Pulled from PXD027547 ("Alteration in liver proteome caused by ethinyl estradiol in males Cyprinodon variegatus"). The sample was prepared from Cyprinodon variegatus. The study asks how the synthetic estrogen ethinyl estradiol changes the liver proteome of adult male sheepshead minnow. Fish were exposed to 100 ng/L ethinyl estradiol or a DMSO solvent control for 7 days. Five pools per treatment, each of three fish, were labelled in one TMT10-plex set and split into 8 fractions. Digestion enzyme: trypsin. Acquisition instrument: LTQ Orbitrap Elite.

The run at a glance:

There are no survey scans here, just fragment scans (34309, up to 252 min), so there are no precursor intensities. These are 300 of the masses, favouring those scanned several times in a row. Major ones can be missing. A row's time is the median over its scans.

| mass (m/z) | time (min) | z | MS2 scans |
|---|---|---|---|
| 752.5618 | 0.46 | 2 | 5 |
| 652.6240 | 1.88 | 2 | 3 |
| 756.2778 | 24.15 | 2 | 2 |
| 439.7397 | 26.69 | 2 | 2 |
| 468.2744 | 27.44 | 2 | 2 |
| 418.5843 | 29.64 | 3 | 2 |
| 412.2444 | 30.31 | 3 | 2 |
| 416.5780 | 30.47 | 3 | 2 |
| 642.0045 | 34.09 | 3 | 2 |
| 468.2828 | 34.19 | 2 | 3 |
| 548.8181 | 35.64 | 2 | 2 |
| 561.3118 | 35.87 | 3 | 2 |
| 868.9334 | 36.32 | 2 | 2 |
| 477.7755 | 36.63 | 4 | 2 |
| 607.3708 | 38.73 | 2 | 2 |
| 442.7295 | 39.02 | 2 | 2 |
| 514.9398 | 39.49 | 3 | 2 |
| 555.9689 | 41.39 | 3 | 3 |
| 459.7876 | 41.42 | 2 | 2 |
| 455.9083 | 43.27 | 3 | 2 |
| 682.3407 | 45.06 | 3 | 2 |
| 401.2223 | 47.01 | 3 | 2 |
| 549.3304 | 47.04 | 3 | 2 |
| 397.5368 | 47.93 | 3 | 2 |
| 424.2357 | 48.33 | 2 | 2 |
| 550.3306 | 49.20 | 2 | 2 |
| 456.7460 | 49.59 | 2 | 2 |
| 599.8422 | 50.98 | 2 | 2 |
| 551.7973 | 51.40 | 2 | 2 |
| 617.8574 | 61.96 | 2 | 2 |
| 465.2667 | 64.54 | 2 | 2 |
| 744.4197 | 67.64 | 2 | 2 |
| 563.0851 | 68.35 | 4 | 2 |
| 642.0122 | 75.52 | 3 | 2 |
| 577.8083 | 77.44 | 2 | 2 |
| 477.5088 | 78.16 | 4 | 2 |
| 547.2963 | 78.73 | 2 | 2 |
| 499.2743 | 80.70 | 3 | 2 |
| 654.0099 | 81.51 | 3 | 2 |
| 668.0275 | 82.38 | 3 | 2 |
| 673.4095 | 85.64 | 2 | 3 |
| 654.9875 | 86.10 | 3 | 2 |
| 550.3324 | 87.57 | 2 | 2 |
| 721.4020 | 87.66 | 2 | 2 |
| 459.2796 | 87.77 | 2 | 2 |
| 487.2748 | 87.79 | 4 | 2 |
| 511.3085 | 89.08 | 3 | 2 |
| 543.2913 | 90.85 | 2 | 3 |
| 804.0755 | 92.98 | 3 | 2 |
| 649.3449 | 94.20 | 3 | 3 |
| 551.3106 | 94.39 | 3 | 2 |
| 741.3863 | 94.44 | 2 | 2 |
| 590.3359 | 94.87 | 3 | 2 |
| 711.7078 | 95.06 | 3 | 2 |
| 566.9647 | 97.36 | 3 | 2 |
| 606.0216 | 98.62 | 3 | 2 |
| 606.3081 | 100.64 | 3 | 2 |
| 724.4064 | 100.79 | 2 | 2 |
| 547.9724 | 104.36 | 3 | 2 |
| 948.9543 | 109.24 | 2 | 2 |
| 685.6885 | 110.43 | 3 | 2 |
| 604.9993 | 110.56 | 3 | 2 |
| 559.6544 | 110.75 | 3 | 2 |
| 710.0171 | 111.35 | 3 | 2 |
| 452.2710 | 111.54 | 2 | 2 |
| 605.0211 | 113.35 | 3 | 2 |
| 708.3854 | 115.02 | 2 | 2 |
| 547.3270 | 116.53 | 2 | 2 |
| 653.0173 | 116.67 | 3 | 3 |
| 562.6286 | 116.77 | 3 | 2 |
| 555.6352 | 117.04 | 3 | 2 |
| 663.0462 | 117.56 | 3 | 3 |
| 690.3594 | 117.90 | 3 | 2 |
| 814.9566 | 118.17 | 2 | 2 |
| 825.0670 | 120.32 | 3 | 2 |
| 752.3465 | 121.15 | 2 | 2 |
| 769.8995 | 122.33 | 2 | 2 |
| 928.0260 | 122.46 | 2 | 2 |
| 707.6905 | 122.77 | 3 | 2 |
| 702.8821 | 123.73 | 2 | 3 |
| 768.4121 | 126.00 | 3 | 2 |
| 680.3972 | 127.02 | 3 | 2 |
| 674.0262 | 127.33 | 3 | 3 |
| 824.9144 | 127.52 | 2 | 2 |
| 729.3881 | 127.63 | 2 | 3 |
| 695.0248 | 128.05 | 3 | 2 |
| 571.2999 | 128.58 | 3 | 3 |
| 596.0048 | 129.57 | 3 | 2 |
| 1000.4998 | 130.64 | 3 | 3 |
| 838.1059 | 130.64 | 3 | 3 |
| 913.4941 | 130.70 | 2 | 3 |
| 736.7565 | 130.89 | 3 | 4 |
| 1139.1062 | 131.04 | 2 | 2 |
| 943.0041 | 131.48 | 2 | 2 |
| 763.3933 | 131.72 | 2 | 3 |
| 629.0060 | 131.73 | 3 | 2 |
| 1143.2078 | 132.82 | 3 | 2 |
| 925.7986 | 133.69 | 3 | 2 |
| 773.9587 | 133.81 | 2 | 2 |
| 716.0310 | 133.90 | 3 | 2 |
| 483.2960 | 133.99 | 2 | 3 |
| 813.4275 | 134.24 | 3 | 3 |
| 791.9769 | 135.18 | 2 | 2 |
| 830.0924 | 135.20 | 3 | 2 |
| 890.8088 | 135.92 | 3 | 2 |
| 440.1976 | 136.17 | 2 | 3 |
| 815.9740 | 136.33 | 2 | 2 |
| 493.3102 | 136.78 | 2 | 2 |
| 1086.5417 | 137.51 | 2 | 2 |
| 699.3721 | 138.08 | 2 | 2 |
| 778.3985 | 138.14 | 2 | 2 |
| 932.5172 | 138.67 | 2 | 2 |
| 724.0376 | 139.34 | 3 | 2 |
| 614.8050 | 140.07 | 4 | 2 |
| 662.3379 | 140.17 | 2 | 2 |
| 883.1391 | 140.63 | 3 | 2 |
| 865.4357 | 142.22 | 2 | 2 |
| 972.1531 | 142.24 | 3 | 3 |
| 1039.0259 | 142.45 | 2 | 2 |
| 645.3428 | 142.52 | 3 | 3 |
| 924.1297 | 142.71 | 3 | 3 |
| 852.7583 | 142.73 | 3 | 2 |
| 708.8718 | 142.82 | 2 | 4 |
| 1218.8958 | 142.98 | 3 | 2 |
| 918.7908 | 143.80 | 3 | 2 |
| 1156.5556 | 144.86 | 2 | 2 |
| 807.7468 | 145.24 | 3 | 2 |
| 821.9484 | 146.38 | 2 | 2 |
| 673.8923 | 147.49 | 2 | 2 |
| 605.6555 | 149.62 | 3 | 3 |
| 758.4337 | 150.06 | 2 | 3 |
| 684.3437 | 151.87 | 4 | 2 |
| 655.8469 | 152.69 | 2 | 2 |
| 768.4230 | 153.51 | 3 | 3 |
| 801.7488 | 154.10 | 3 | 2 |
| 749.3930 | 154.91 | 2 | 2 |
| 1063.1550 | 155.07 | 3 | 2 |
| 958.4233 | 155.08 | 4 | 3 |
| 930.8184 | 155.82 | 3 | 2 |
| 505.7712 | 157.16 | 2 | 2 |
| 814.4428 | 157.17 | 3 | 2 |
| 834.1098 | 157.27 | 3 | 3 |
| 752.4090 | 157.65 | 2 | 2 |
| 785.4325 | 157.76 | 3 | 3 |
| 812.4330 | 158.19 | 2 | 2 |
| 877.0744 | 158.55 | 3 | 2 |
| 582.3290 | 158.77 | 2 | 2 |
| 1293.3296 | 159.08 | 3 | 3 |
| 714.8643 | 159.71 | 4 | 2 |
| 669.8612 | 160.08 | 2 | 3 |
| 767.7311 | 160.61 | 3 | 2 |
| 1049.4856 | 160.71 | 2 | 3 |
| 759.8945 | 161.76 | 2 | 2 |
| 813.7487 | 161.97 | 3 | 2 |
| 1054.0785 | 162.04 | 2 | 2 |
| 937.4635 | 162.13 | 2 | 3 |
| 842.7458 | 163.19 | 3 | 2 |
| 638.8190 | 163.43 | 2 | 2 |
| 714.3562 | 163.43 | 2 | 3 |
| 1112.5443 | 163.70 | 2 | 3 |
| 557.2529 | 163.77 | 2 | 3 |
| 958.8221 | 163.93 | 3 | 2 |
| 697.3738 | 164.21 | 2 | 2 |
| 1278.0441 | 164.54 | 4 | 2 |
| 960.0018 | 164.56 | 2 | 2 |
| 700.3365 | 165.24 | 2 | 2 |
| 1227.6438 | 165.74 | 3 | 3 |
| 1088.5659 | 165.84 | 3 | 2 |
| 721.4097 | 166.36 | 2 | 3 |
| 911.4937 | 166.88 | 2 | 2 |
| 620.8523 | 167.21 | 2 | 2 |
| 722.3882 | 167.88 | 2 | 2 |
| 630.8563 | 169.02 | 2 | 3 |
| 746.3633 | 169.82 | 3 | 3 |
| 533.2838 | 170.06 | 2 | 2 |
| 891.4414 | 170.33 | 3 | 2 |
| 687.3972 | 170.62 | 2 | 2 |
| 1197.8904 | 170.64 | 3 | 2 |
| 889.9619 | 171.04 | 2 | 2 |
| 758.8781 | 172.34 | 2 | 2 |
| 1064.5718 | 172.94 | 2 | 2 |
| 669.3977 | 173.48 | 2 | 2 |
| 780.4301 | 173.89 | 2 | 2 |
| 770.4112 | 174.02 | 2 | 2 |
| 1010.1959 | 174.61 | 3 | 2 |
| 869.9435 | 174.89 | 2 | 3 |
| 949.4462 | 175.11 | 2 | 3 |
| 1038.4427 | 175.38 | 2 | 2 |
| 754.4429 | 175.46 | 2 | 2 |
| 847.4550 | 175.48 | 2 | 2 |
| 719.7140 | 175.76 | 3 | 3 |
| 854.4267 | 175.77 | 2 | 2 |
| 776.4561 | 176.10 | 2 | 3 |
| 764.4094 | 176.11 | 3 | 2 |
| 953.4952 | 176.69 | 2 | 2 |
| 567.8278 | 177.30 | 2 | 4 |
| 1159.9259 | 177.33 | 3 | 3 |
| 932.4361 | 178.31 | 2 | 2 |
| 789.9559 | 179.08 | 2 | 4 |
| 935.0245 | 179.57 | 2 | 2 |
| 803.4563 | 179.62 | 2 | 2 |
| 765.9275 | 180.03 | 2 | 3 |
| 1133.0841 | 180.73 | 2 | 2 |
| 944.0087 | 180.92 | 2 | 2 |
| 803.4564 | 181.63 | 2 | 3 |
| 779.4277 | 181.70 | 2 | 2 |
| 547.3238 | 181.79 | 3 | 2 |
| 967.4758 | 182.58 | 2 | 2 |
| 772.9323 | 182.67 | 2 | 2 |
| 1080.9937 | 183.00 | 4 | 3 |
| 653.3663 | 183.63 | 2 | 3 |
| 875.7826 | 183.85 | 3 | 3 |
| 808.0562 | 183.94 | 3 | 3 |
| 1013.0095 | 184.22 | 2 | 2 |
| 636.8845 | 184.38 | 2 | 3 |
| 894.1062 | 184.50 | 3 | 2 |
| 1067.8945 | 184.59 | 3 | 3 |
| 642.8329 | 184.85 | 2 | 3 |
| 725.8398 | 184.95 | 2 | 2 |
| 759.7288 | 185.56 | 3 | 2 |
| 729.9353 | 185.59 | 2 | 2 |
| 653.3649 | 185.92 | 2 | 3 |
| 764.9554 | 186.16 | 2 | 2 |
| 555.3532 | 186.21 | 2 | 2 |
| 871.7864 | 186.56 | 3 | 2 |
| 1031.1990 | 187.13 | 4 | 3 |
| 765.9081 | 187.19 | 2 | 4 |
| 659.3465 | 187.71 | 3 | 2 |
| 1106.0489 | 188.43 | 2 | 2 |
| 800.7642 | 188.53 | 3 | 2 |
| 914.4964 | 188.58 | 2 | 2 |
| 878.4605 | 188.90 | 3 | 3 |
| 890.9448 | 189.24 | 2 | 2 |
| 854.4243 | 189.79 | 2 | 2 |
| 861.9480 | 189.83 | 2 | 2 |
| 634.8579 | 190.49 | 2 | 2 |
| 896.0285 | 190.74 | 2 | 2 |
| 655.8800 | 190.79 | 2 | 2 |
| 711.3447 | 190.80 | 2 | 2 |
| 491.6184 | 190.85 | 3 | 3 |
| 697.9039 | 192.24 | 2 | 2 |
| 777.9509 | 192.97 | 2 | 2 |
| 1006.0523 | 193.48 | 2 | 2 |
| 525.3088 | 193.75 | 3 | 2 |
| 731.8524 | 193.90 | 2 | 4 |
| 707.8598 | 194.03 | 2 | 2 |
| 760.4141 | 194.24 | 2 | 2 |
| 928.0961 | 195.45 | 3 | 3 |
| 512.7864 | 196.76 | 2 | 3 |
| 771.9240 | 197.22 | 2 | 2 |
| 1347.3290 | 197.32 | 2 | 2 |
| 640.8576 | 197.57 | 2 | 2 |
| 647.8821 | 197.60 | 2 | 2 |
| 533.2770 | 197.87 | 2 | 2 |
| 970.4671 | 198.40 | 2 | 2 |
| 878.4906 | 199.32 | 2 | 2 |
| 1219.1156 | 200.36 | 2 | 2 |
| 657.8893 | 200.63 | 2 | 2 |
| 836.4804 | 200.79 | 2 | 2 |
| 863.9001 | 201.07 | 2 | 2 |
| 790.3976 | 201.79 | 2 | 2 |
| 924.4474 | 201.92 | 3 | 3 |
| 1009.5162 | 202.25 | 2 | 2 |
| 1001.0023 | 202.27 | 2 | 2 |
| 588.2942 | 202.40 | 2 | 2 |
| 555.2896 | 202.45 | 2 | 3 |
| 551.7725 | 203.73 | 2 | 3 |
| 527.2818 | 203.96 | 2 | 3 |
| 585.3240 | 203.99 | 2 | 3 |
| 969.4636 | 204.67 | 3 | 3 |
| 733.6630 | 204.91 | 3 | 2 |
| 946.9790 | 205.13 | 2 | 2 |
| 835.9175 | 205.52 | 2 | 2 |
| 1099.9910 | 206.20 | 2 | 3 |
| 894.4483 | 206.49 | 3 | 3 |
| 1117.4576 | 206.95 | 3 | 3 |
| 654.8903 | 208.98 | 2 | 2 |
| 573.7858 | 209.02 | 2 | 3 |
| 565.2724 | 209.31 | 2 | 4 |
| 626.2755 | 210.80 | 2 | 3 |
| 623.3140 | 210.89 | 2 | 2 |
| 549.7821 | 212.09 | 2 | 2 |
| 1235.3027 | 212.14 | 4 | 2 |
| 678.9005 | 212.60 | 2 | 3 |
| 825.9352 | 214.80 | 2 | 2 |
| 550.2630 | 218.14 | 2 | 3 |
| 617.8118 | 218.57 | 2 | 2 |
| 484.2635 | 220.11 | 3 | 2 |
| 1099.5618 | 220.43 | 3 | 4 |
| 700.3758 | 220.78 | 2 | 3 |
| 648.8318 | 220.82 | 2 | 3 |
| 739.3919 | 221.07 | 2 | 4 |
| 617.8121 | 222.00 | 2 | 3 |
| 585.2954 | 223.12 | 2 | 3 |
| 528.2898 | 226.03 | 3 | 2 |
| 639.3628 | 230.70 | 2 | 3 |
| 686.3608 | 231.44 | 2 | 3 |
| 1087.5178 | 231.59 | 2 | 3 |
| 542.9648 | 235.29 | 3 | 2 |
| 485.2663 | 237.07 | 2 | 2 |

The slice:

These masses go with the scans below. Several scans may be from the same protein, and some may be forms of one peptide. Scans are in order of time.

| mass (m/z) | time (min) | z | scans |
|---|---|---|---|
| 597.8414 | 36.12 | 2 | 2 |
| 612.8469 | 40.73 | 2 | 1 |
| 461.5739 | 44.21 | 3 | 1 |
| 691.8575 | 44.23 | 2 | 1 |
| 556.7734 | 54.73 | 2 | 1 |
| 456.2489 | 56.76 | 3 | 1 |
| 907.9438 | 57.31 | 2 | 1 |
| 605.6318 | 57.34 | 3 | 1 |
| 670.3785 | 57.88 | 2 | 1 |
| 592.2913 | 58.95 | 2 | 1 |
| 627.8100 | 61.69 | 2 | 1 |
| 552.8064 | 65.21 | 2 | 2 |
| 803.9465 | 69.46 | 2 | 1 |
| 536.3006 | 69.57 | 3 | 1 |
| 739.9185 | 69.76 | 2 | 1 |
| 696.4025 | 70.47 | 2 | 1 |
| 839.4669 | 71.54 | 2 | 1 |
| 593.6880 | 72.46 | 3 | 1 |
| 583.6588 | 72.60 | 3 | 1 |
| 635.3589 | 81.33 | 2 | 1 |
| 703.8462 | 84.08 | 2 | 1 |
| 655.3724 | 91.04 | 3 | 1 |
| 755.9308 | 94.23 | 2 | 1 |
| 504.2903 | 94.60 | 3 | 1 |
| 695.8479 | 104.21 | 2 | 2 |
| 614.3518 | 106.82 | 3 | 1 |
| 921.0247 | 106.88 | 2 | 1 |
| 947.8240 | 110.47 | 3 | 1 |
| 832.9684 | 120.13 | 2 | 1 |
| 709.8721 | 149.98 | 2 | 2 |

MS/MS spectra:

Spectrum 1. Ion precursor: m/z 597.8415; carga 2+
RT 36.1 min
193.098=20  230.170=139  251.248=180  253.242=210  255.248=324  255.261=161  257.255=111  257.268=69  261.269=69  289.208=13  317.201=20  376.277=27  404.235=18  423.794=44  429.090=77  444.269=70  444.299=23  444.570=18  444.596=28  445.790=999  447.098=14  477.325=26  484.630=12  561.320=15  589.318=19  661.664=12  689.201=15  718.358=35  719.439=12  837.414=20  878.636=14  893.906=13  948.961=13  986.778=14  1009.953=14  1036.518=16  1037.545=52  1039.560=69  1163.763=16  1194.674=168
Rank 1: [+229.1629]-SSGQETK[+229.1629] (prob. 0.70)
Explained peaks:
m/z 230.170: cleaved tag
m/z 289.208: a1
m/z 317.201: b1
m/z 376.277: y1
m/z 404.235: b2
m/z 477.325: y2
m/z 561.320: a4
m/z 589.318: b4
m/z 718.358: b5
m/z 1194.674: precursor

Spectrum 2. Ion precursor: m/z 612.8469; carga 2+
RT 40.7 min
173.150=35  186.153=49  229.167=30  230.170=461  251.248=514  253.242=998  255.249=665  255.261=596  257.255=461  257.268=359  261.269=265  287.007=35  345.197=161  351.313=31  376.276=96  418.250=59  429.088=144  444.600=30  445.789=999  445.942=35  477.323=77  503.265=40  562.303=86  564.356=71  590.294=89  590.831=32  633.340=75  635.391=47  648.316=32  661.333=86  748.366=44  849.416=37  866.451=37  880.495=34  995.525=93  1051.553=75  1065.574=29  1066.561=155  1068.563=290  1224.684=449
Rank 1: [+229.1629]-DTGSASTK[+229.1629] (prob. 0.85)
Explained peaks:
m/z 230.170: cleaved tag
m/z 345.197: b1
m/z 376.276: y1
m/z 418.250: a2
m/z 477.323: y2
m/z 503.265: b3
m/z 562.303: a4
m/z 564.356: y3
m/z 590.294: b4
m/z 633.340: a5
m/z 635.391: y4
m/z 661.333: b5
m/z 748.366: b6
m/z 849.416: b7
m/z 880.495: y7
m/z 1224.684: precursor

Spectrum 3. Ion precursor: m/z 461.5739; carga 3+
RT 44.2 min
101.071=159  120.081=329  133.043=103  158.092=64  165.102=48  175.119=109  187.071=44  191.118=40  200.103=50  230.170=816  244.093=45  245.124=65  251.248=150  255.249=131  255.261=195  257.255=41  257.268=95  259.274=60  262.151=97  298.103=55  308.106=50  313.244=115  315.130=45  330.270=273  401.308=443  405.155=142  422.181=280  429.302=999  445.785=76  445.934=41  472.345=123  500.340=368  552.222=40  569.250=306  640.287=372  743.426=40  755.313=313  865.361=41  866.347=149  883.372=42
Rank 1: K[+229.1629]AAQDAFC[+57.0215]SR (prob. 0.90) or [+229.1629]-KAAQDAFC[+57.0215]SR (prob. 0.05)
Explained peaks under the best match:
m/z 101.071: imm. Q
m/z 120.081: imm. F
m/z 133.043: imm. C(cam)
m/z 158.092: y1-17
m/z 175.119: y1
m/z 187.071: DA internal
m/z 200.103: AQ internal
m/z 230.170: cleaved tag
m/z 244.093: QD internal
m/z 245.124: y2-17
m/z 262.151: y2
m/z 308.106: FC[+57.0215] internal
m/z 315.130: AQD internal
m/z 330.270: a1
m/z 401.308: a2
m/z 405.155: y3-17
m/z 422.181: y3
m/z 429.302: b2
m/z 472.345: a3
m/z 500.340: b3
m/z 552.222: y4-17
m/z 569.250: y4
m/z 640.287: y5
m/z 743.426: b5
m/z 755.313: y6
m/z 865.361: y7-18
m/z 866.347: y7-17
m/z 883.372: y7

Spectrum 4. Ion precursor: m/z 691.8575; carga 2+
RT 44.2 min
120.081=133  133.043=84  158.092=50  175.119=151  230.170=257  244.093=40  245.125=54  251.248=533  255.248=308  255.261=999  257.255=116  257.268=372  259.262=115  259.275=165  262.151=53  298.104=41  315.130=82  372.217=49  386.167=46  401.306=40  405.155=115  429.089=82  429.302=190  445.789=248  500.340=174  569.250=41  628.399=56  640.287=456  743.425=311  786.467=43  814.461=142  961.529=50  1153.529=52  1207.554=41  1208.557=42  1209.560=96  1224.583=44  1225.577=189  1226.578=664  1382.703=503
Same neutral mass as scan 3, in a different charge state and at about the same time. Shared peaks include scan 3's b2, b3, b5, y1, y2, y4 and y5.
Rank 1: K[+229.1629]AAQDAFC[+57.0215]SR (prob. 0.60) or [+229.1629]-KAAQDAFC[+57.0215]SR (prob. 0.40)
Explained peaks under the best match:
m/z 120.081: imm. F
m/z 133.043: imm. C(cam)
m/z 158.092: y1-17
m/z 175.119: y1
m/z 230.170: cleaved tag
m/z 245.125: y2-17
m/z 262.151: y2
m/z 315.130: AQD internal
m/z 372.217: b5^2
m/z 386.167: AAQD internal
m/z 401.306: a2
m/z 405.155: y3-17
m/z 429.302: b2
m/z 500.340: b3
m/z 569.250: y4
m/z 628.399: b4
m/z 640.287: y5
m/z 743.425: b5
m/z 786.467: a6
m/z 814.461: b6
m/z 961.529: b7
m/z 1382.703: precursor

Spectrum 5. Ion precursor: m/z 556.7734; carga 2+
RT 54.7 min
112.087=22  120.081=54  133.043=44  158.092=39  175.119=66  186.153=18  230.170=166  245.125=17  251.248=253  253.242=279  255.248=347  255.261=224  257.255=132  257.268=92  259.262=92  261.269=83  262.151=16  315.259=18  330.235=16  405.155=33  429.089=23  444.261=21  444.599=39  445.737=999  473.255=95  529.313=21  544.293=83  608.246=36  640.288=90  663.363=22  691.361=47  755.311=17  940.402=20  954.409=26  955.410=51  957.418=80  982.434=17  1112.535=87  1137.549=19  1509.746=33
Compared with scan 3, the neutral mass is about 270.17 Da lighter. Shared peaks include scan 3's y1, y2, y5 and y6. Shifted by that mass: scan 3's b5 to 473.255 (b2 here).
Rank 1: [+229.1629]-QDAFC[+57.0215]SR (prob. 0.90)
Explained peaks:
m/z 112.087: imm. R-17
m/z 120.081: imm. F
m/z 133.043: imm. C(cam)
m/z 158.092: y1-17
m/z 175.119: y1
m/z 230.170: cleaved tag
m/z 245.125: y2-17
m/z 262.151: y2
m/z 330.235: a1
m/z 405.155: y3-17
m/z 473.255: b2
m/z 544.293: b3
m/z 640.288: y5
m/z 663.363: a4
m/z 691.361: b4
m/z 755.311: y6
m/z 1112.535: precursor

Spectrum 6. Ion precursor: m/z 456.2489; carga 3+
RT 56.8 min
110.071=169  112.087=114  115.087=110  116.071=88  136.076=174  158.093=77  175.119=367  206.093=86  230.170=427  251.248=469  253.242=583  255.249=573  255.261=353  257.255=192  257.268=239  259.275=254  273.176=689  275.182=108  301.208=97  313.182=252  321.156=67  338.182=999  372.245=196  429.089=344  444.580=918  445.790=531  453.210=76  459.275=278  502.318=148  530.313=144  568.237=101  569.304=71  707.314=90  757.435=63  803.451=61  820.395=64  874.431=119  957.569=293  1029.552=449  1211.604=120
Rank 1: [+229.1629]-AASALRDDYR (prob. 0.99)
Explained peaks:
m/z 112.087: imm. R-17
m/z 136.076: imm. Y
m/z 158.093: y1-17
m/z 175.119: y1
m/z 230.170: cleaved tag
m/z 301.208: b1
m/z 321.156: y2-17
m/z 338.182: y2
m/z 372.245: b2
m/z 453.210: y3
m/z 459.275: b3
m/z 502.318: a4
m/z 530.313: b4
m/z 568.237: y4
m/z 707.314: y5-17
m/z 820.395: y6-17
m/z 1029.552: b8

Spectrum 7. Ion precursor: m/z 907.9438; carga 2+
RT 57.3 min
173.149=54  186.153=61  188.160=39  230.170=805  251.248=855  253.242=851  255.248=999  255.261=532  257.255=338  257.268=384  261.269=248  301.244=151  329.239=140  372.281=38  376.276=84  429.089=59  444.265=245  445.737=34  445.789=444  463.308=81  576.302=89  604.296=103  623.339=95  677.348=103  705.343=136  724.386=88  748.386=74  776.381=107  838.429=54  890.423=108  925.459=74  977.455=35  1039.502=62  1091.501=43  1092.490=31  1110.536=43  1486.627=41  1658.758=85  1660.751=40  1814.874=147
Rank 1: [+229.1629]-VDC[+57.0215]TANSNTC[+57.0215]SK[+229.1629] (prob. 0.99)
Explained peaks:
m/z 230.170: cleaved tag
m/z 301.244: a1
m/z 329.239: b1
m/z 376.276: y1
m/z 444.265: b2
m/z 463.308: y2
m/z 576.302: a3
m/z 604.296: b3
m/z 623.339: y3
m/z 677.348: a4
m/z 705.343: b4
m/z 724.386: y4
m/z 748.386: a5
m/z 776.381: b5
m/z 838.429: y5
m/z 890.423: b6
m/z 925.459: y6
m/z 977.455: b7
m/z 1039.502: y7
m/z 1091.501: b8
m/z 1110.536: y8
m/z 1814.874: precursor

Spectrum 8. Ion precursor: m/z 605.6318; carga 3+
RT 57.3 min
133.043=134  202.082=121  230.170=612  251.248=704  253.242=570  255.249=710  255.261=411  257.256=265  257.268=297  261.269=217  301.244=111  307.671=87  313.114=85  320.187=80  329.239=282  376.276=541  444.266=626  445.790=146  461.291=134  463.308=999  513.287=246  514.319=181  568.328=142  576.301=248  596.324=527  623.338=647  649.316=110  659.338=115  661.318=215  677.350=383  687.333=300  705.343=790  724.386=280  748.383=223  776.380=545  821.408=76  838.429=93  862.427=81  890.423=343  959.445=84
Same neutral mass as scan 7, in a different charge state and at about the same time. The peaks in common include that scan's b4, b5, b6, y1, y2, y3, y4 and y5.
Rank 1: [+229.1629]-VDC[+57.0215]TANSNTC[+57.0215]SK[+229.1629] (prob. 0.99)
Explained peaks:
m/z 133.043: imm. C(cam)
m/z 202.082: NS internal
m/z 230.170: cleaved tag
m/z 301.244: a1
m/z 329.239: b1
m/z 376.276: y1
m/z 444.266: b2
m/z 463.308: y2
m/z 576.301: a3
m/z 623.338: y3
m/z 677.350: a4
m/z 687.333: b4-18
m/z 705.343: b4
m/z 724.386: y4
m/z 748.383: a5
m/z 776.380: b5
m/z 821.408: y5-17
m/z 838.429: y5
m/z 862.427: a6
m/z 890.423: b6
m/z 959.445: b7-18

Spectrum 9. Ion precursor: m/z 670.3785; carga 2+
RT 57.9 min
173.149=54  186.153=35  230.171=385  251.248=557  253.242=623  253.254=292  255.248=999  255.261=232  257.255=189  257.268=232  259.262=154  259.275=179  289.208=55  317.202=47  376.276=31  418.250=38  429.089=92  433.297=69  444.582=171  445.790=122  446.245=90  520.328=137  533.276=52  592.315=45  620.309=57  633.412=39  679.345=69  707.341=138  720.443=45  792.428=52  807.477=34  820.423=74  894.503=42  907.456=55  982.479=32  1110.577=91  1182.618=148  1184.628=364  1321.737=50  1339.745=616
Rank 1: [+229.1629]-SESSSLSGK[+229.1629] (prob. 0.90)
Explained peaks:
m/z 230.171: cleaved tag
m/z 289.208: a1
m/z 317.202: b1
m/z 376.276: y1
m/z 418.250: a2
m/z 433.297: y2
m/z 446.245: b2
m/z 520.328: y3
m/z 533.276: b3
m/z 592.315: a4
m/z 620.309: b4
m/z 633.412: y4
m/z 679.345: a5
m/z 707.341: b5
m/z 720.443: y5
m/z 792.428: a6
m/z 807.477: y6
m/z 820.423: b6
m/z 894.503: y7
m/z 907.456: b7
m/z 1339.745: precursor

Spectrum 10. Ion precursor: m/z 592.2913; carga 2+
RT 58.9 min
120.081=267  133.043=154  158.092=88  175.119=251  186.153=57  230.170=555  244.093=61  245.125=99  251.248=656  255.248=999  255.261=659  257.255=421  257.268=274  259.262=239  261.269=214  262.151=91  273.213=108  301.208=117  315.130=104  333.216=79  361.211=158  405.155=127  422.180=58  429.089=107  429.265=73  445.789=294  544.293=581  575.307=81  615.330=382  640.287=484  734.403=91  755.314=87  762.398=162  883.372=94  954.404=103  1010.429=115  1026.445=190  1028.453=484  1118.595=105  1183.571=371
Against scan 5, the neutral mass is about 71.04 Da heavier. Shared peaks include that scan's y1, y2, y5 and y6. Moved by the same mass: that scan's b2 to 544.293 (b3 here), b3 to 615.330 (b4 here), b4 to 762.398 (b5 here).
Rank 1: [+229.1629]-AQDAFC[+57.0215]SR (prob. 0.99)
Explained peaks:
m/z 120.081: imm. F
m/z 133.043: imm. C(cam)
m/z 158.092: y1-17
m/z 175.119: y1
m/z 230.170: cleaved tag
m/z 245.125: y2-17
m/z 262.151: y2
m/z 273.213: a1
m/z 301.208: b1
m/z 315.130: QDA internal
m/z 405.155: y3-17
m/z 422.180: y3
m/z 429.265: b2
m/z 544.293: b3
m/z 615.330: b4
m/z 640.287: y5
m/z 734.403: a5
m/z 755.314: y6
m/z 762.398: b5
m/z 883.372: y7
m/z 1183.571: precursor

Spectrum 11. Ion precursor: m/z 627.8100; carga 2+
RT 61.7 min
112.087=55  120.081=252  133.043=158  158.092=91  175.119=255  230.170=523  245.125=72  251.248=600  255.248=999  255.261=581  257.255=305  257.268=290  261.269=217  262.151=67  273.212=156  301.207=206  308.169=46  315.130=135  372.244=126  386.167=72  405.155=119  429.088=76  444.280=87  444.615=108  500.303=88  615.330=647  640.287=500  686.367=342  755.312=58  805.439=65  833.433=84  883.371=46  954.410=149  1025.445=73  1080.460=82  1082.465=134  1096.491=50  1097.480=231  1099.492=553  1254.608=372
Relative to scan 10, the neutral mass is about 71.04 Da heavier. Shared peaks include that scan's b1, y1, y2, y5, y6 and y7. Shifted by that mass: that scan's b2 to 500.303 (b3 here), b3 to 615.330 (b4 here), b4 to 686.367 (b5 here), b5 to 833.433 (b6 here).
Rank 1: [+229.1629]-AAQDAFC[+57.0215]SR (prob. 0.99)
Explained peaks:
m/z 112.087: imm. R-17
m/z 120.081: imm. F
m/z 133.043: imm. C(cam)
m/z 158.092: y1-17
m/z 175.119: y1
m/z 230.170: cleaved tag
m/z 245.125: y2-17
m/z 262.151: y2
m/z 273.212: a1
m/z 301.207: b1
m/z 315.130: AQD internal
m/z 372.244: b2
m/z 386.167: AQDA internal
m/z 405.155: y3-17
m/z 500.303: b3
m/z 615.330: b4
m/z 640.287: y5
m/z 686.367: b5
m/z 755.312: y6
m/z 805.439: a6
m/z 833.433: b6
m/z 883.371: y7
m/z 954.410: y8
m/z 1254.608: precursor

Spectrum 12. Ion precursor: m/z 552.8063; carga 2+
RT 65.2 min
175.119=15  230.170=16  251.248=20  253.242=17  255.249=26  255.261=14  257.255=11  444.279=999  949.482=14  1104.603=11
Rank 1: [+229.1629]-LQMEAQR (prob. 0.60)
Explained peaks:
m/z 175.119: y1
m/z 230.170: cleaved tag
m/z 1104.603: precursor

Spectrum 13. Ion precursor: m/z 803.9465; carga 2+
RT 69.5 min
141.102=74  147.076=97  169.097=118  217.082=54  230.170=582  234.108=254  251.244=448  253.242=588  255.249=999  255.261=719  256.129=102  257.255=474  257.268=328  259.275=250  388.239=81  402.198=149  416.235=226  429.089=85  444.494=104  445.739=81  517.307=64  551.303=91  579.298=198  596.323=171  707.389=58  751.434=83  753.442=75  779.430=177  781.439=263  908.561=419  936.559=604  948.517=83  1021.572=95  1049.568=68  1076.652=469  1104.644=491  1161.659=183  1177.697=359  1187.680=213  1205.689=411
Rank 1: [+229.1629]-GEYK[+229.1629]PATPASQ (prob. 0.99)
Explained peaks:
m/z 147.076: y1
m/z 217.082: y2-17
m/z 230.170: cleaved tag
m/z 234.108: y2
m/z 256.129: PAS internal
m/z 388.239: a2
m/z 402.198: y4
m/z 416.235: b2
m/z 517.307: b5^2
m/z 551.303: a3
m/z 579.298: b3
m/z 908.561: a4
m/z 936.559: b4
m/z 1076.652: a6
m/z 1104.644: b6
m/z 1177.697: a7
m/z 1187.680: b7-18
m/z 1205.689: b7

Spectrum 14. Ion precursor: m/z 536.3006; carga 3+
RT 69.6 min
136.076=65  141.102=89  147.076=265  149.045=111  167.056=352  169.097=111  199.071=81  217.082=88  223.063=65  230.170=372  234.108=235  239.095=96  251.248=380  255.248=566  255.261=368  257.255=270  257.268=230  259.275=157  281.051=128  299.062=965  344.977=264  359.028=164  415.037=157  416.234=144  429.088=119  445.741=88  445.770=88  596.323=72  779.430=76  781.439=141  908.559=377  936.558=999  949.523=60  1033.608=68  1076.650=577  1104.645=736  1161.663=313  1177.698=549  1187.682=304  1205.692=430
Same neutral mass as scan 13, at another charge and at about the same time. Shared peaks include that scan's b2, b4, b6, b7, y1 and y2.
Rank 1: [+229.1629]-GEYK[+229.1629]PATPASQ (prob. 0.99)
Explained peaks:
m/z 136.076: imm. Y
m/z 147.076: y1
m/z 217.082: y2-17
m/z 230.170: cleaved tag
m/z 234.108: y2
m/z 416.234: b2
m/z 908.559: a4
m/z 936.558: b4
m/z 1033.608: b5
m/z 1076.650: a6
m/z 1104.645: b6
m/z 1177.698: a7
m/z 1187.682: b7-18
m/z 1205.692: b7

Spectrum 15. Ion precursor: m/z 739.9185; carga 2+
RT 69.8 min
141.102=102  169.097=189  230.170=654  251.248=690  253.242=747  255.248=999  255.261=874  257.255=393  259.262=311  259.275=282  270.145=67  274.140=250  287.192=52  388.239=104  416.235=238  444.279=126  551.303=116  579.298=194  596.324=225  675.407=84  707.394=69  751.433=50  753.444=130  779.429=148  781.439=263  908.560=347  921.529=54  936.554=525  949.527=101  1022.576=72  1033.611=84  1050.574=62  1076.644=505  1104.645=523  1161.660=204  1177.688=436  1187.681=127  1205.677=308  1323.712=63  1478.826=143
Compared with scan 13, the neutral mass is about 128.06 Da lighter. The peaks in common include scan 13's b2, b3, b4 and b6. Moved by the same mass: that scan's y4 to 274.140 (y3 here).
Rank 1: [+229.1629]-GEYK[+229.1629]PATPAS (prob. 0.99)
Explained peaks:
m/z 230.170: cleaved tag
m/z 270.145: PAT internal
m/z 274.140: y3
m/z 287.192: b1
m/z 388.239: a2
m/z 416.235: b2
m/z 551.303: a3
m/z 579.298: b3
m/z 908.560: a4
m/z 936.554: b4
m/z 1033.611: b5
m/z 1076.644: a6
m/z 1104.645: b6
m/z 1187.681: b7-18
m/z 1478.826: precursor

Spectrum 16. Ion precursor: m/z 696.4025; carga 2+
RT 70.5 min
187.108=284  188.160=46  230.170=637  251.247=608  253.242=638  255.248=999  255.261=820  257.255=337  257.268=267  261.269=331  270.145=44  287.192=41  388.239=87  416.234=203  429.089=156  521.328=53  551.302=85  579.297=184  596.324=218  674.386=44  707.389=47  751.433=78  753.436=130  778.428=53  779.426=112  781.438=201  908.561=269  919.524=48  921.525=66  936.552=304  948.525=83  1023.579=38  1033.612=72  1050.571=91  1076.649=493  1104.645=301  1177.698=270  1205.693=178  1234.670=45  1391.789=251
Against scan 15, the neutral mass is about 87.03 Da lighter. The peaks in common include scan 15's b1, b2, b3, b4, b5 and b6. Shifted by that mass: scan 15's y3 to 187.108 (y2 here).
Rank 1: [+229.1629]-GEYK[+229.1629]PATPA (prob. 0.99)
Explained peaks:
m/z 187.108: y2
m/z 230.170: cleaved tag
m/z 270.145: y3-18
m/z 287.192: b1
m/z 388.239: a2
m/z 416.234: b2
m/z 551.302: a3
m/z 579.297: b3
m/z 908.561: a4
m/z 919.524: b4-17
m/z 936.552: b4
m/z 1033.612: b5
m/z 1076.649: a6
m/z 1104.645: b6
m/z 1177.698: a7
m/z 1205.693: b7
m/z 1391.789: precursor

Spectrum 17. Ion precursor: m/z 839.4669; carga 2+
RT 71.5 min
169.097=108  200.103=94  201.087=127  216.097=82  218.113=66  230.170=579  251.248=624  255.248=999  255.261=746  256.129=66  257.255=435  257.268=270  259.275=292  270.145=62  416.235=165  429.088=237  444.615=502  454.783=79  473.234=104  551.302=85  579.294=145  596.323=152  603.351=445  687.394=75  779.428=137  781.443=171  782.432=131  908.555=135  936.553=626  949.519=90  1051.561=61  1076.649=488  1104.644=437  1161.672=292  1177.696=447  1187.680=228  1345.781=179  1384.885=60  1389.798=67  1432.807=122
Relative to scan 14, this peptide measures about 71.04 Da heavier. Shared peaks include that scan's b2, b4 and b6. Shifted by that mass: that scan's y1 to 218.113 (y2 here).
Rank 1: [+229.1629]-GEYK[+229.1629]PATPASQA (prob. 0.99)
Explained peaks:
m/z 200.103: y2-18
m/z 201.087: y2-17
m/z 218.113: y2
m/z 230.170: cleaved tag
m/z 256.129: PAS internal
m/z 270.145: PAT internal
m/z 416.235: b2
m/z 473.234: y5
m/z 551.302: a3
m/z 579.294: b3
m/z 603.351: b7^2
m/z 687.394: b9^2
m/z 908.555: a4
m/z 936.553: b4
m/z 1076.649: a6
m/z 1104.644: b6
m/z 1187.680: b7-18

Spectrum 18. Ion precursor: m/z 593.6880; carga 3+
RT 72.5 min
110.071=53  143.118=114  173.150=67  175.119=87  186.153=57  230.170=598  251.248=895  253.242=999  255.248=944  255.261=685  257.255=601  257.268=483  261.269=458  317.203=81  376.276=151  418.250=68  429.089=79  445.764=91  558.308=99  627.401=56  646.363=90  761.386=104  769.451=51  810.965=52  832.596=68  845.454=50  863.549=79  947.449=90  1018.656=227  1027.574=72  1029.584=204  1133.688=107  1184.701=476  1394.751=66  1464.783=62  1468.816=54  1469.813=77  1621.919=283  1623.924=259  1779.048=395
Rank 1: [+229.1629]-STLDDGEVK[+229.1629]K[+229.1629] (prob. 0.90)
Explained peaks:
m/z 230.170: cleaved tag
m/z 317.203: b1
m/z 376.276: y1
m/z 418.250: b2
m/z 646.363: b4
m/z 761.386: b5
m/z 832.596: y3
m/z 947.449: b7
m/z 1018.656: y5
m/z 1133.688: y6
m/z 1779.048: precursor

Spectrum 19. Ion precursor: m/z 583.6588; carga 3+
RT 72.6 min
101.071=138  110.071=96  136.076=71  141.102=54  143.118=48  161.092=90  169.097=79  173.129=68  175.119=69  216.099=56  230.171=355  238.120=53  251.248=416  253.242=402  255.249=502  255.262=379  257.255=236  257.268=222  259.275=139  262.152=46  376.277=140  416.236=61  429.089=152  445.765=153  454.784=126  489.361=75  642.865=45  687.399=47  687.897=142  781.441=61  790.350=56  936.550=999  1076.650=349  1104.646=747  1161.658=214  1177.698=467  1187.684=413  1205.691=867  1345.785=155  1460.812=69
Compared with scan 17, the neutral mass is about 71.04 Da heavier. The peaks in common include scan 17's b2, b4, b6 and b9^2.
Rank 1: [+229.1629]-GEYK[+229.1629]PATPASQAA (prob. 0.99)
Explained peaks:
m/z 101.071: imm. Q
m/z 136.076: imm. Y
m/z 161.092: y2
m/z 230.171: cleaved tag
m/z 416.236: b2
m/z 642.865: b8-18^2
m/z 687.399: b9^2
m/z 936.550: b4
m/z 1076.650: a6
m/z 1104.646: b6
m/z 1177.698: a7
m/z 1187.684: b7-18
m/z 1205.691: b7
m/z 1460.812: b10

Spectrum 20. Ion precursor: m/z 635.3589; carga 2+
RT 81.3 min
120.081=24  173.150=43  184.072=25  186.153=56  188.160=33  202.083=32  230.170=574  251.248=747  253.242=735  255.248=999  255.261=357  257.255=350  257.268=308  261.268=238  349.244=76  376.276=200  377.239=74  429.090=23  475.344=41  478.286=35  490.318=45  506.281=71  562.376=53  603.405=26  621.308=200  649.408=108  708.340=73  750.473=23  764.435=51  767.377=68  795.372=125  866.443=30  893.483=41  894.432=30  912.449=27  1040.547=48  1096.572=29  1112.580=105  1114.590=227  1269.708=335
Rank 1: [+229.1629]-FEDSSVK[+229.1629] (prob. 0.99)
Explained peaks:
m/z 120.081: imm. F
m/z 230.170: cleaved tag
m/z 349.244: a1
m/z 376.276: y1
m/z 377.239: b1
m/z 475.344: y2
m/z 478.286: a2
m/z 506.281: b2
m/z 562.376: y3
m/z 621.308: b3
m/z 649.408: y4
m/z 708.340: b4
m/z 764.435: y5
m/z 767.377: a5
m/z 795.372: b5
m/z 893.483: y6
m/z 1269.708: precursor

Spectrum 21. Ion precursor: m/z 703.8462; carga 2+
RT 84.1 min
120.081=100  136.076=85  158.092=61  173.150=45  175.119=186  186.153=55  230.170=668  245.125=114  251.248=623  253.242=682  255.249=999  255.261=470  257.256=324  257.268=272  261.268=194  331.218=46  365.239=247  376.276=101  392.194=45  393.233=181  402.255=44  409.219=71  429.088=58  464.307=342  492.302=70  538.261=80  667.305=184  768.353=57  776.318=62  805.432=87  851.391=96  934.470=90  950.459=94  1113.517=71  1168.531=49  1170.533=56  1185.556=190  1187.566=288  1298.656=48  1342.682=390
Rank 1: [+229.1629]-YVM[+15.9949]TEEFSR (prob. 0.99)
Explained peaks:
m/z 120.081: imm. F
m/z 136.076: imm. Y
m/z 158.092: y1-17
m/z 175.119: y1
m/z 230.170: cleaved tag
m/z 245.125: y2-17
m/z 365.239: a1
m/z 392.194: y3-17
m/z 393.233: b1
m/z 409.219: y3
m/z 464.307: a2
m/z 492.302: b2
m/z 538.261: y4
m/z 667.305: y5
m/z 768.353: y6
m/z 805.432: b5-64
m/z 851.391: y7-64
m/z 934.470: b6-64
m/z 950.459: y8-64

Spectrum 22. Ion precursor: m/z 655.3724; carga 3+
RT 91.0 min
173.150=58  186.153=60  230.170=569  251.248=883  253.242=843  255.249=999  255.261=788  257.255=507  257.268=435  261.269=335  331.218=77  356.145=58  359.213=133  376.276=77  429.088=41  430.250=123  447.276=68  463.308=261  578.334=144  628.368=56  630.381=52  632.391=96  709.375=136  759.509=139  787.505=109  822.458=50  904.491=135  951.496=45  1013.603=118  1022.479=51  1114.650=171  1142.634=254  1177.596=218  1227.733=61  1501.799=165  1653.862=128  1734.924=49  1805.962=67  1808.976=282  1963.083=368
Rank 1: [+229.1629]-EAK[+229.1629]PEELMDSK[+229.1629] (prob. 0.99)
Explained peaks:
m/z 230.170: cleaved tag
m/z 331.218: a1
m/z 356.145: PEE internal
m/z 359.213: b1
m/z 376.276: y1
m/z 430.250: b2
m/z 463.308: y2
m/z 578.334: y3
m/z 628.368: b7^2
m/z 709.375: y4
m/z 759.509: a3
m/z 787.505: b3
m/z 822.458: y5
m/z 951.496: y6
m/z 1013.603: b5
m/z 1177.596: y8
m/z 1501.799: b9

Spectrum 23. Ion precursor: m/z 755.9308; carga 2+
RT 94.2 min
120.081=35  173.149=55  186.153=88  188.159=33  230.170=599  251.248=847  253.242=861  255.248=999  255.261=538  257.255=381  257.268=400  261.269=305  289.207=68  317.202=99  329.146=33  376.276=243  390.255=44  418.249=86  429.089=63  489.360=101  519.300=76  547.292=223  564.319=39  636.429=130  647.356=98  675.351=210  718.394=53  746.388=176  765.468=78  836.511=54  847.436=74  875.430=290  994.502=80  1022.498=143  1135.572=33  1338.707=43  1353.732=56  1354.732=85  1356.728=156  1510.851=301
Rank 1: [+229.1629]-STEQAEFLK[+229.1629] (prob. 0.99)
Explained peaks:
m/z 120.081: imm. F
m/z 230.170: cleaved tag
m/z 289.207: a1
m/z 317.202: b1
m/z 329.146: EQA internal
m/z 376.276: y1
m/z 390.255: a2
m/z 418.249: b2
m/z 489.360: y2
m/z 519.300: a3
m/z 547.292: b3
m/z 636.429: y3
m/z 647.356: a4
m/z 675.351: b4
m/z 718.394: a5
m/z 746.388: b5
m/z 765.468: y4
m/z 836.511: y5
m/z 847.436: a6
m/z 875.430: b6
m/z 994.502: a7
m/z 1022.498: b7
m/z 1135.572: b8
m/z 1510.851: precursor

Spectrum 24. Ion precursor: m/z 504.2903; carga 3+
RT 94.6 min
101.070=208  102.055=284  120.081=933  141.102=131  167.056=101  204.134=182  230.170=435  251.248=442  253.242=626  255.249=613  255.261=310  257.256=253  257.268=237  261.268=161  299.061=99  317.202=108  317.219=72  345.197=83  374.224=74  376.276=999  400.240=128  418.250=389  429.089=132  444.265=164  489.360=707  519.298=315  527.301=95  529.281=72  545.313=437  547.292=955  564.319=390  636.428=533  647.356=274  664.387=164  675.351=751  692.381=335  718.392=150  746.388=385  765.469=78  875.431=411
Same neutral mass as scan 23, in a different charge state and at about the same time. The peaks in common include scan 23's b3, b4, b5, b6, y1, y2, y3 and y4.
Rank 1: [+229.1629]-STEQAEFLK[+229.1629] (prob. 0.99)
Explained peaks:
m/z 101.070: imm. Q
m/z 102.055: imm. E
m/z 120.081: imm. F
m/z 230.170: cleaved tag
m/z 317.202: b1
m/z 376.276: y1
m/z 400.240: b2-18
m/z 418.250: b2
m/z 489.360: y2
m/z 519.298: a3
m/z 529.281: b3-18
m/z 547.292: b3
m/z 636.428: y3
m/z 647.356: a4
m/z 675.351: b4
m/z 718.392: a5
m/z 746.388: b5
m/z 765.469: y4
m/z 875.431: b6

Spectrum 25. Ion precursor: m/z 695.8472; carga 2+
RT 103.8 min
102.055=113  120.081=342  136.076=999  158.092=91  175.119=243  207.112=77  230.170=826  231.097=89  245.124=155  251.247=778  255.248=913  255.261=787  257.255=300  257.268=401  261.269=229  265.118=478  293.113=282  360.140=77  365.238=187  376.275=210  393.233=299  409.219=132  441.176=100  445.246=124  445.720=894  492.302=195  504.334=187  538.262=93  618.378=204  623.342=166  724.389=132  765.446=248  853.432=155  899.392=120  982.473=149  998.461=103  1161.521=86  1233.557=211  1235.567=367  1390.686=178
Compared with scan 21, this peptide measures about 16.00 Da lighter. Recurring here: that scan's b1, b2, y1, y3 and y4.
Rank 1: [+229.1629]-YVMTEEFSR (prob. 0.99)
Explained peaks:
m/z 102.055: imm. E
m/z 120.081: imm. F
m/z 136.076: imm. Y
m/z 158.092: y1-17
m/z 175.119: y1
m/z 230.170: cleaved tag
m/z 245.124: y2-17
m/z 360.140: TEE internal
m/z 365.238: a1
m/z 393.233: b1
m/z 409.219: y3
m/z 492.302: b2
m/z 538.262: y4
m/z 623.342: b3
m/z 724.389: b4
m/z 853.432: b5
m/z 899.392: y7
m/z 982.473: b6
m/z 998.461: y8
m/z 1390.686: precursor

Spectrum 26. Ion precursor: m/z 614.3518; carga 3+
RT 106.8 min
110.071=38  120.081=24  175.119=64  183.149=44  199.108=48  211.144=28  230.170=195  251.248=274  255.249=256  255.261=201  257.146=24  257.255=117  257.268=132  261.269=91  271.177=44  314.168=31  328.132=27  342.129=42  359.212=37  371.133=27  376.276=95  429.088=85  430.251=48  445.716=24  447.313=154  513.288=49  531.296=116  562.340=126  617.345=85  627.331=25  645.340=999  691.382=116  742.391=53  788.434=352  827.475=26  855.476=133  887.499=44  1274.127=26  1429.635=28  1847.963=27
Rank 1: [+229.1629]-EATNPLVVPEDAK[+229.1629] (prob. 0.99)
Explained peaks:
m/z 183.149: PL-28 internal
m/z 211.144: PL internal
m/z 230.170: cleaved tag
m/z 342.129: PED internal
m/z 359.212: b1
m/z 376.276: y1
m/z 430.251: b2
m/z 447.313: y2
m/z 513.288: b3-18
m/z 531.296: b3
m/z 562.340: y3
m/z 617.345: a4
m/z 627.331: b4-18
m/z 645.340: b4
m/z 691.382: y4
m/z 742.391: b5
m/z 788.434: y5
m/z 855.476: b6
m/z 887.499: y6

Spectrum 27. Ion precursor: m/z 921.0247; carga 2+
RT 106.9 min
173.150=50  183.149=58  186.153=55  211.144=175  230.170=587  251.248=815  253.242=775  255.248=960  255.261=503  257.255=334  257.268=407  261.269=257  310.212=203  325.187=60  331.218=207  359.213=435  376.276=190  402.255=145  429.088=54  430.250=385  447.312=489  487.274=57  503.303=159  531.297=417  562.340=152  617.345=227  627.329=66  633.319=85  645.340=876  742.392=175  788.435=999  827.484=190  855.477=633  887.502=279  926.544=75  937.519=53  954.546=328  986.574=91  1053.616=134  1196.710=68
The same neutral mass as scan 26, in a different charge state and at about the same time. Recurring here: scan 26's b4, b5, b6, y1, y2, y3, y5 and y6.
Rank 1: [+229.1629]-EATNPLVVPEDAK[+229.1629] (prob. 0.99)
Explained peaks:
m/z 183.149: PL-28 internal
m/z 211.144: PL internal
m/z 230.170: cleaved tag
m/z 310.212: PLV internal
m/z 325.187: NPL internal
m/z 331.218: a1
m/z 359.213: b1
m/z 376.276: y1
m/z 402.255: a2
m/z 430.250: b2
m/z 447.312: y2
m/z 503.303: a3
m/z 531.297: b3
m/z 562.340: y3
m/z 617.345: a4
m/z 627.329: b4-18
m/z 645.340: b4
m/z 742.392: b5
m/z 788.435: y5
m/z 827.484: a6
m/z 855.477: b6
m/z 887.502: y6
m/z 937.519: b7-17
m/z 954.546: b7
m/z 986.574: y7
m/z 1053.616: b8
m/z 1196.710: y9

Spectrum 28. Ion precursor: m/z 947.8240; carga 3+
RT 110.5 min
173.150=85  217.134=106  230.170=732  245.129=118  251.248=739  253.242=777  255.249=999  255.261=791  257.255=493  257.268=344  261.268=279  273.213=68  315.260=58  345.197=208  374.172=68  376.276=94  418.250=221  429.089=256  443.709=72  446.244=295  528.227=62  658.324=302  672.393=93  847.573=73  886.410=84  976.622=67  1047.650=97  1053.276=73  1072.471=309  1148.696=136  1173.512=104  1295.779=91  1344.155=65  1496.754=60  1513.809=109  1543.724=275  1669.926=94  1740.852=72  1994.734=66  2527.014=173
Rank 1: [+229.1629]-DTPDNNADTPFEFTAENK[+229.1629]K[+229.1629] (prob. 0.99)
Explained peaks:
m/z 230.170: cleaved tag
m/z 345.197: b1
m/z 374.172: PFE internal
m/z 376.276: y1
m/z 418.250: a2
m/z 446.244: b2
m/z 658.324: b4
m/z 847.573: y3
m/z 886.410: b6
m/z 976.622: y4
m/z 1047.650: y5
m/z 1072.471: b8
m/z 1148.696: y6
m/z 1173.512: b9
m/z 1295.779: y7

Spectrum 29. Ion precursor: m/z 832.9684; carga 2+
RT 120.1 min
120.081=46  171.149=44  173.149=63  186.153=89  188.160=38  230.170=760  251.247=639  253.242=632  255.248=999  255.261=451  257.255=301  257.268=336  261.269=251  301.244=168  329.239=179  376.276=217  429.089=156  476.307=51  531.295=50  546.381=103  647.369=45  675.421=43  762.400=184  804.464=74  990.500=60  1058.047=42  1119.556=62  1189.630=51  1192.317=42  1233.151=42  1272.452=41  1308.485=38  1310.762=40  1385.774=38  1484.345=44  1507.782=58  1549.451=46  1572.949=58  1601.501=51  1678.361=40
Rank 1: [+229.1629]-VFGNDVEEGLK[+229.1629] (prob. 0.99)
Explained peaks:
m/z 120.081: imm. F
m/z 230.170: cleaved tag
m/z 301.244: a1
m/z 329.239: b1
m/z 376.276: y1
m/z 476.307: b2
m/z 546.381: y3
m/z 647.369: b4
m/z 675.421: y4
m/z 762.400: b5
m/z 804.464: y5
m/z 990.500: b7
m/z 1119.556: b8
m/z 1189.630: y9

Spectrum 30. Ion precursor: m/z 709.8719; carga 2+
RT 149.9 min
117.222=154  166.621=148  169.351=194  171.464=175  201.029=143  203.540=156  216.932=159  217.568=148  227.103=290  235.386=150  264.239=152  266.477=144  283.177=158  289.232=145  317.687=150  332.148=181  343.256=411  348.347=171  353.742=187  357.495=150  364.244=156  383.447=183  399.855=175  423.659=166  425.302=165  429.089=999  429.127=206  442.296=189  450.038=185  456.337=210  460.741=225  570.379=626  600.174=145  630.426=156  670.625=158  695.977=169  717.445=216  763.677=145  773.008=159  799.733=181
Rank 1: [+229.1629]-ILNFPEQEEA (prob. 0.35)
Explained peaks:
m/z 343.256: b1
m/z 456.337: b2
m/z 570.379: b3
m/z 717.445: b4

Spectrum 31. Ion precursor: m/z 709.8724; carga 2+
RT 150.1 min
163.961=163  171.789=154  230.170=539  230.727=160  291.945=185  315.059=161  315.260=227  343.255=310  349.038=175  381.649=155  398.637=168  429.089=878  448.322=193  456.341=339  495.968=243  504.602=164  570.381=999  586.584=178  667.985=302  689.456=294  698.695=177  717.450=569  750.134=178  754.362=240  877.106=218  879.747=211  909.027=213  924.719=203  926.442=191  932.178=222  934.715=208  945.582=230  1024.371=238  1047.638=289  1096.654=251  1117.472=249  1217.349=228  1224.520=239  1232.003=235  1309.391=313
Rank 1: [+229.1629]-ILNFPEQEEA (prob. 0.40)
Explained peaks:
m/z 230.170: cleaved tag
m/z 315.260: a1
m/z 343.255: b1
m/z 456.341: b2
m/z 570.381: b3
m/z 689.456: a4
m/z 717.450: b4

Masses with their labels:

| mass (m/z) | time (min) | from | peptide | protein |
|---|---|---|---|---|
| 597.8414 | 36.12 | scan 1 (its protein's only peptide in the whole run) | [+229.1629]-SSGQETK[+229.1629] (uncertain) | Ubiquitin conjugation factor E4 A (A0A3Q2CLI1), if the peptide is right (rests on one peptide) |
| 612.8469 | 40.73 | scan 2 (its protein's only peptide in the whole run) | [+229.1629]-DTGSASTK[+229.1629] | exodeoxyribonuclease III (A0A3Q2EI26) (rests on one peptide) |
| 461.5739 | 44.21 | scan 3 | K[+229.1629]AAQDAFC[+57.0215]SR (site uncertain) | Fructose-bisphosphate aldolase (A0A3Q2GRH8) |
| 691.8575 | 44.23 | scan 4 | K[+229.1629]AAQDAFC[+57.0215]SR (site uncertain) | Fructose-bisphosphate aldolase (A0A3Q2GRH8) |
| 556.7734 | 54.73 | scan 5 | [+229.1629]-QDAFC[+57.0215]SR | Fructose-bisphosphate aldolase (A0A3Q2GRH8) |
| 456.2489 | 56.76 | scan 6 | [+229.1629]-AASALRDDYR | Protein disulfide-isomerase (A0A3Q2DYC6) |
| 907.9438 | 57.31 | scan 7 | [+229.1629]-VDC[+57.0215]TANSNTC[+57.0215]SK[+229.1629] | Protein disulfide-isomerase (A0A3Q2DYC6) |
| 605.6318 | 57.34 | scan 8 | [+229.1629]-VDC[+57.0215]TANSNTC[+57.0215]SK[+229.1629] | Protein disulfide-isomerase (A0A3Q2DYC6) |
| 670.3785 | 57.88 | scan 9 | [+229.1629]-SESSSLSGK[+229.1629] | VAMP (vesicle-associated membrane protein)-associated protein B and C (A0A3Q2ECC4) |
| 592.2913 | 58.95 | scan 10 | [+229.1629]-AQDAFC[+57.0215]SR | Fructose-bisphosphate aldolase (A0A3Q2GRH8) |
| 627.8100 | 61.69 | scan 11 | [+229.1629]-AAQDAFC[+57.0215]SR | Fructose-bisphosphate aldolase (A0A3Q2GRH8) |
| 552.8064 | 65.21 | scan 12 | [+229.1629]-LQMEAQR (uncertain) | VAMP (vesicle-associated membrane protein)-associated protein B and C (A0A3Q2ECC4), if the peptide is right |
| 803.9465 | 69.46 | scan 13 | [+229.1629]-GEYK[+229.1629]PATPASQ | Fructose-bisphosphate aldolase (A0A3Q2GRH8) |
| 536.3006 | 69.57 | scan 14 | [+229.1629]-GEYK[+229.1629]PATPASQ | Fructose-bisphosphate aldolase (A0A3Q2GRH8) |
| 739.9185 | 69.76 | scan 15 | [+229.1629]-GEYK[+229.1629]PATPAS | Fructose-bisphosphate aldolase (A0A3Q2GRH8) |
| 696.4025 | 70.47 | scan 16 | [+229.1629]-GEYK[+229.1629]PATPA | Fructose-bisphosphate aldolase (A0A3Q2GRH8) |
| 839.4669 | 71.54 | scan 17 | [+229.1629]-GEYK[+229.1629]PATPASQA | Fructose-bisphosphate aldolase (A0A3Q2GRH8) |
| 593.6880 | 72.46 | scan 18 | [+229.1629]-STLDDGEVK[+229.1629]K[+229.1629] | VAMP (vesicle-associated membrane protein)-associated protein B and C (A0A3Q2ECC4) |
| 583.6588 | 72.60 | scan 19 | [+229.1629]-GEYK[+229.1629]PATPASQAA | Fructose-bisphosphate aldolase (A0A3Q2GRH8) |
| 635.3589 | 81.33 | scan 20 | [+229.1629]-FEDSSVK[+229.1629] | Protein disulfide-isomerase (A0A3Q2DYC6) |
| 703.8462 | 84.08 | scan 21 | [+229.1629]-YVM[+15.9949]TEEFSR | Protein disulfide-isomerase (A0A3Q2DYC6) |
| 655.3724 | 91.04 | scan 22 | [+229.1629]-EAK[+229.1629]PEELMDSK[+229.1629] | VAMP (vesicle-associated membrane protein)-associated protein B and C (A0A3Q2ECC4) |
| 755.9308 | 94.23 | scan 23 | [+229.1629]-STEQAEFLK[+229.1629] | Protein disulfide-isomerase (A0A3Q2DYC6) |
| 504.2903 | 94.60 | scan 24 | [+229.1629]-STEQAEFLK[+229.1629] | Protein disulfide-isomerase (A0A3Q2DYC6) |
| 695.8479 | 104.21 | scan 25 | [+229.1629]-YVMTEEFSR | Protein disulfide-isomerase (A0A3Q2DYC6) |
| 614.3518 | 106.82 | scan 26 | [+229.1629]-EATNPLVVPEDAK[+229.1629] | Protein disulfide-isomerase (A0A3Q2DYC6) |
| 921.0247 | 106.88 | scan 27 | [+229.1629]-EATNPLVVPEDAK[+229.1629] | Protein disulfide-isomerase (A0A3Q2DYC6) |
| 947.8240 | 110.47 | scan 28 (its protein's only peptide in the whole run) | [+229.1629]-DTPDNNADTPFEFTAENK[+229.1629]K[+229.1629] | NADH dehydrogenase [ubiquinone] flavoprotein 2, mitochondrial (A0A3Q2GAM0) (rests on one peptide) |
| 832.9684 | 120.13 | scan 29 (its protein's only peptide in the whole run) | [+229.1629]-VFGNDVEEGLK[+229.1629] | Eukaryotic translation initiation factor 2 subunit 2 (A0A3Q2C880) (rests on one peptide) |
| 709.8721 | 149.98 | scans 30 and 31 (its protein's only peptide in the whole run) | [+229.1629]-ILNFPEQEEA (only a guess) | E3 ubiquitin-protein ligase MARCHF5 (A0A3Q2DT29), if the peptide is right (rests on one peptide) |

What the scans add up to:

- Scans 3, 4, 5, 10, 11, 13, 14, 15, 16, 17 and 19: 9 peptides of Fructose-bisphosphate aldolase (A0A3Q2GRH8). These scans cover residues 322-331 and 341-353 of its 364 residues.
- Scans 6, 7, 8, 20, 21, 23, 24, 25, 26 and 27: 6 peptides of Protein disulfide-isomerase (A0A3Q2DYC6). These scans cover residues 72-83, 154-172, 202-208, 323-331 and 470-482 of its 494 residues.
- Scans 9, 18 and 22: 3 peptides of VAMP (vesicle-associated membrane protein)-associated protein B and C (A0A3Q2ECC4). These scans cover residues 106-116, 145-153 and 157-166 of its 240 residues. Scan 12 may belong here too.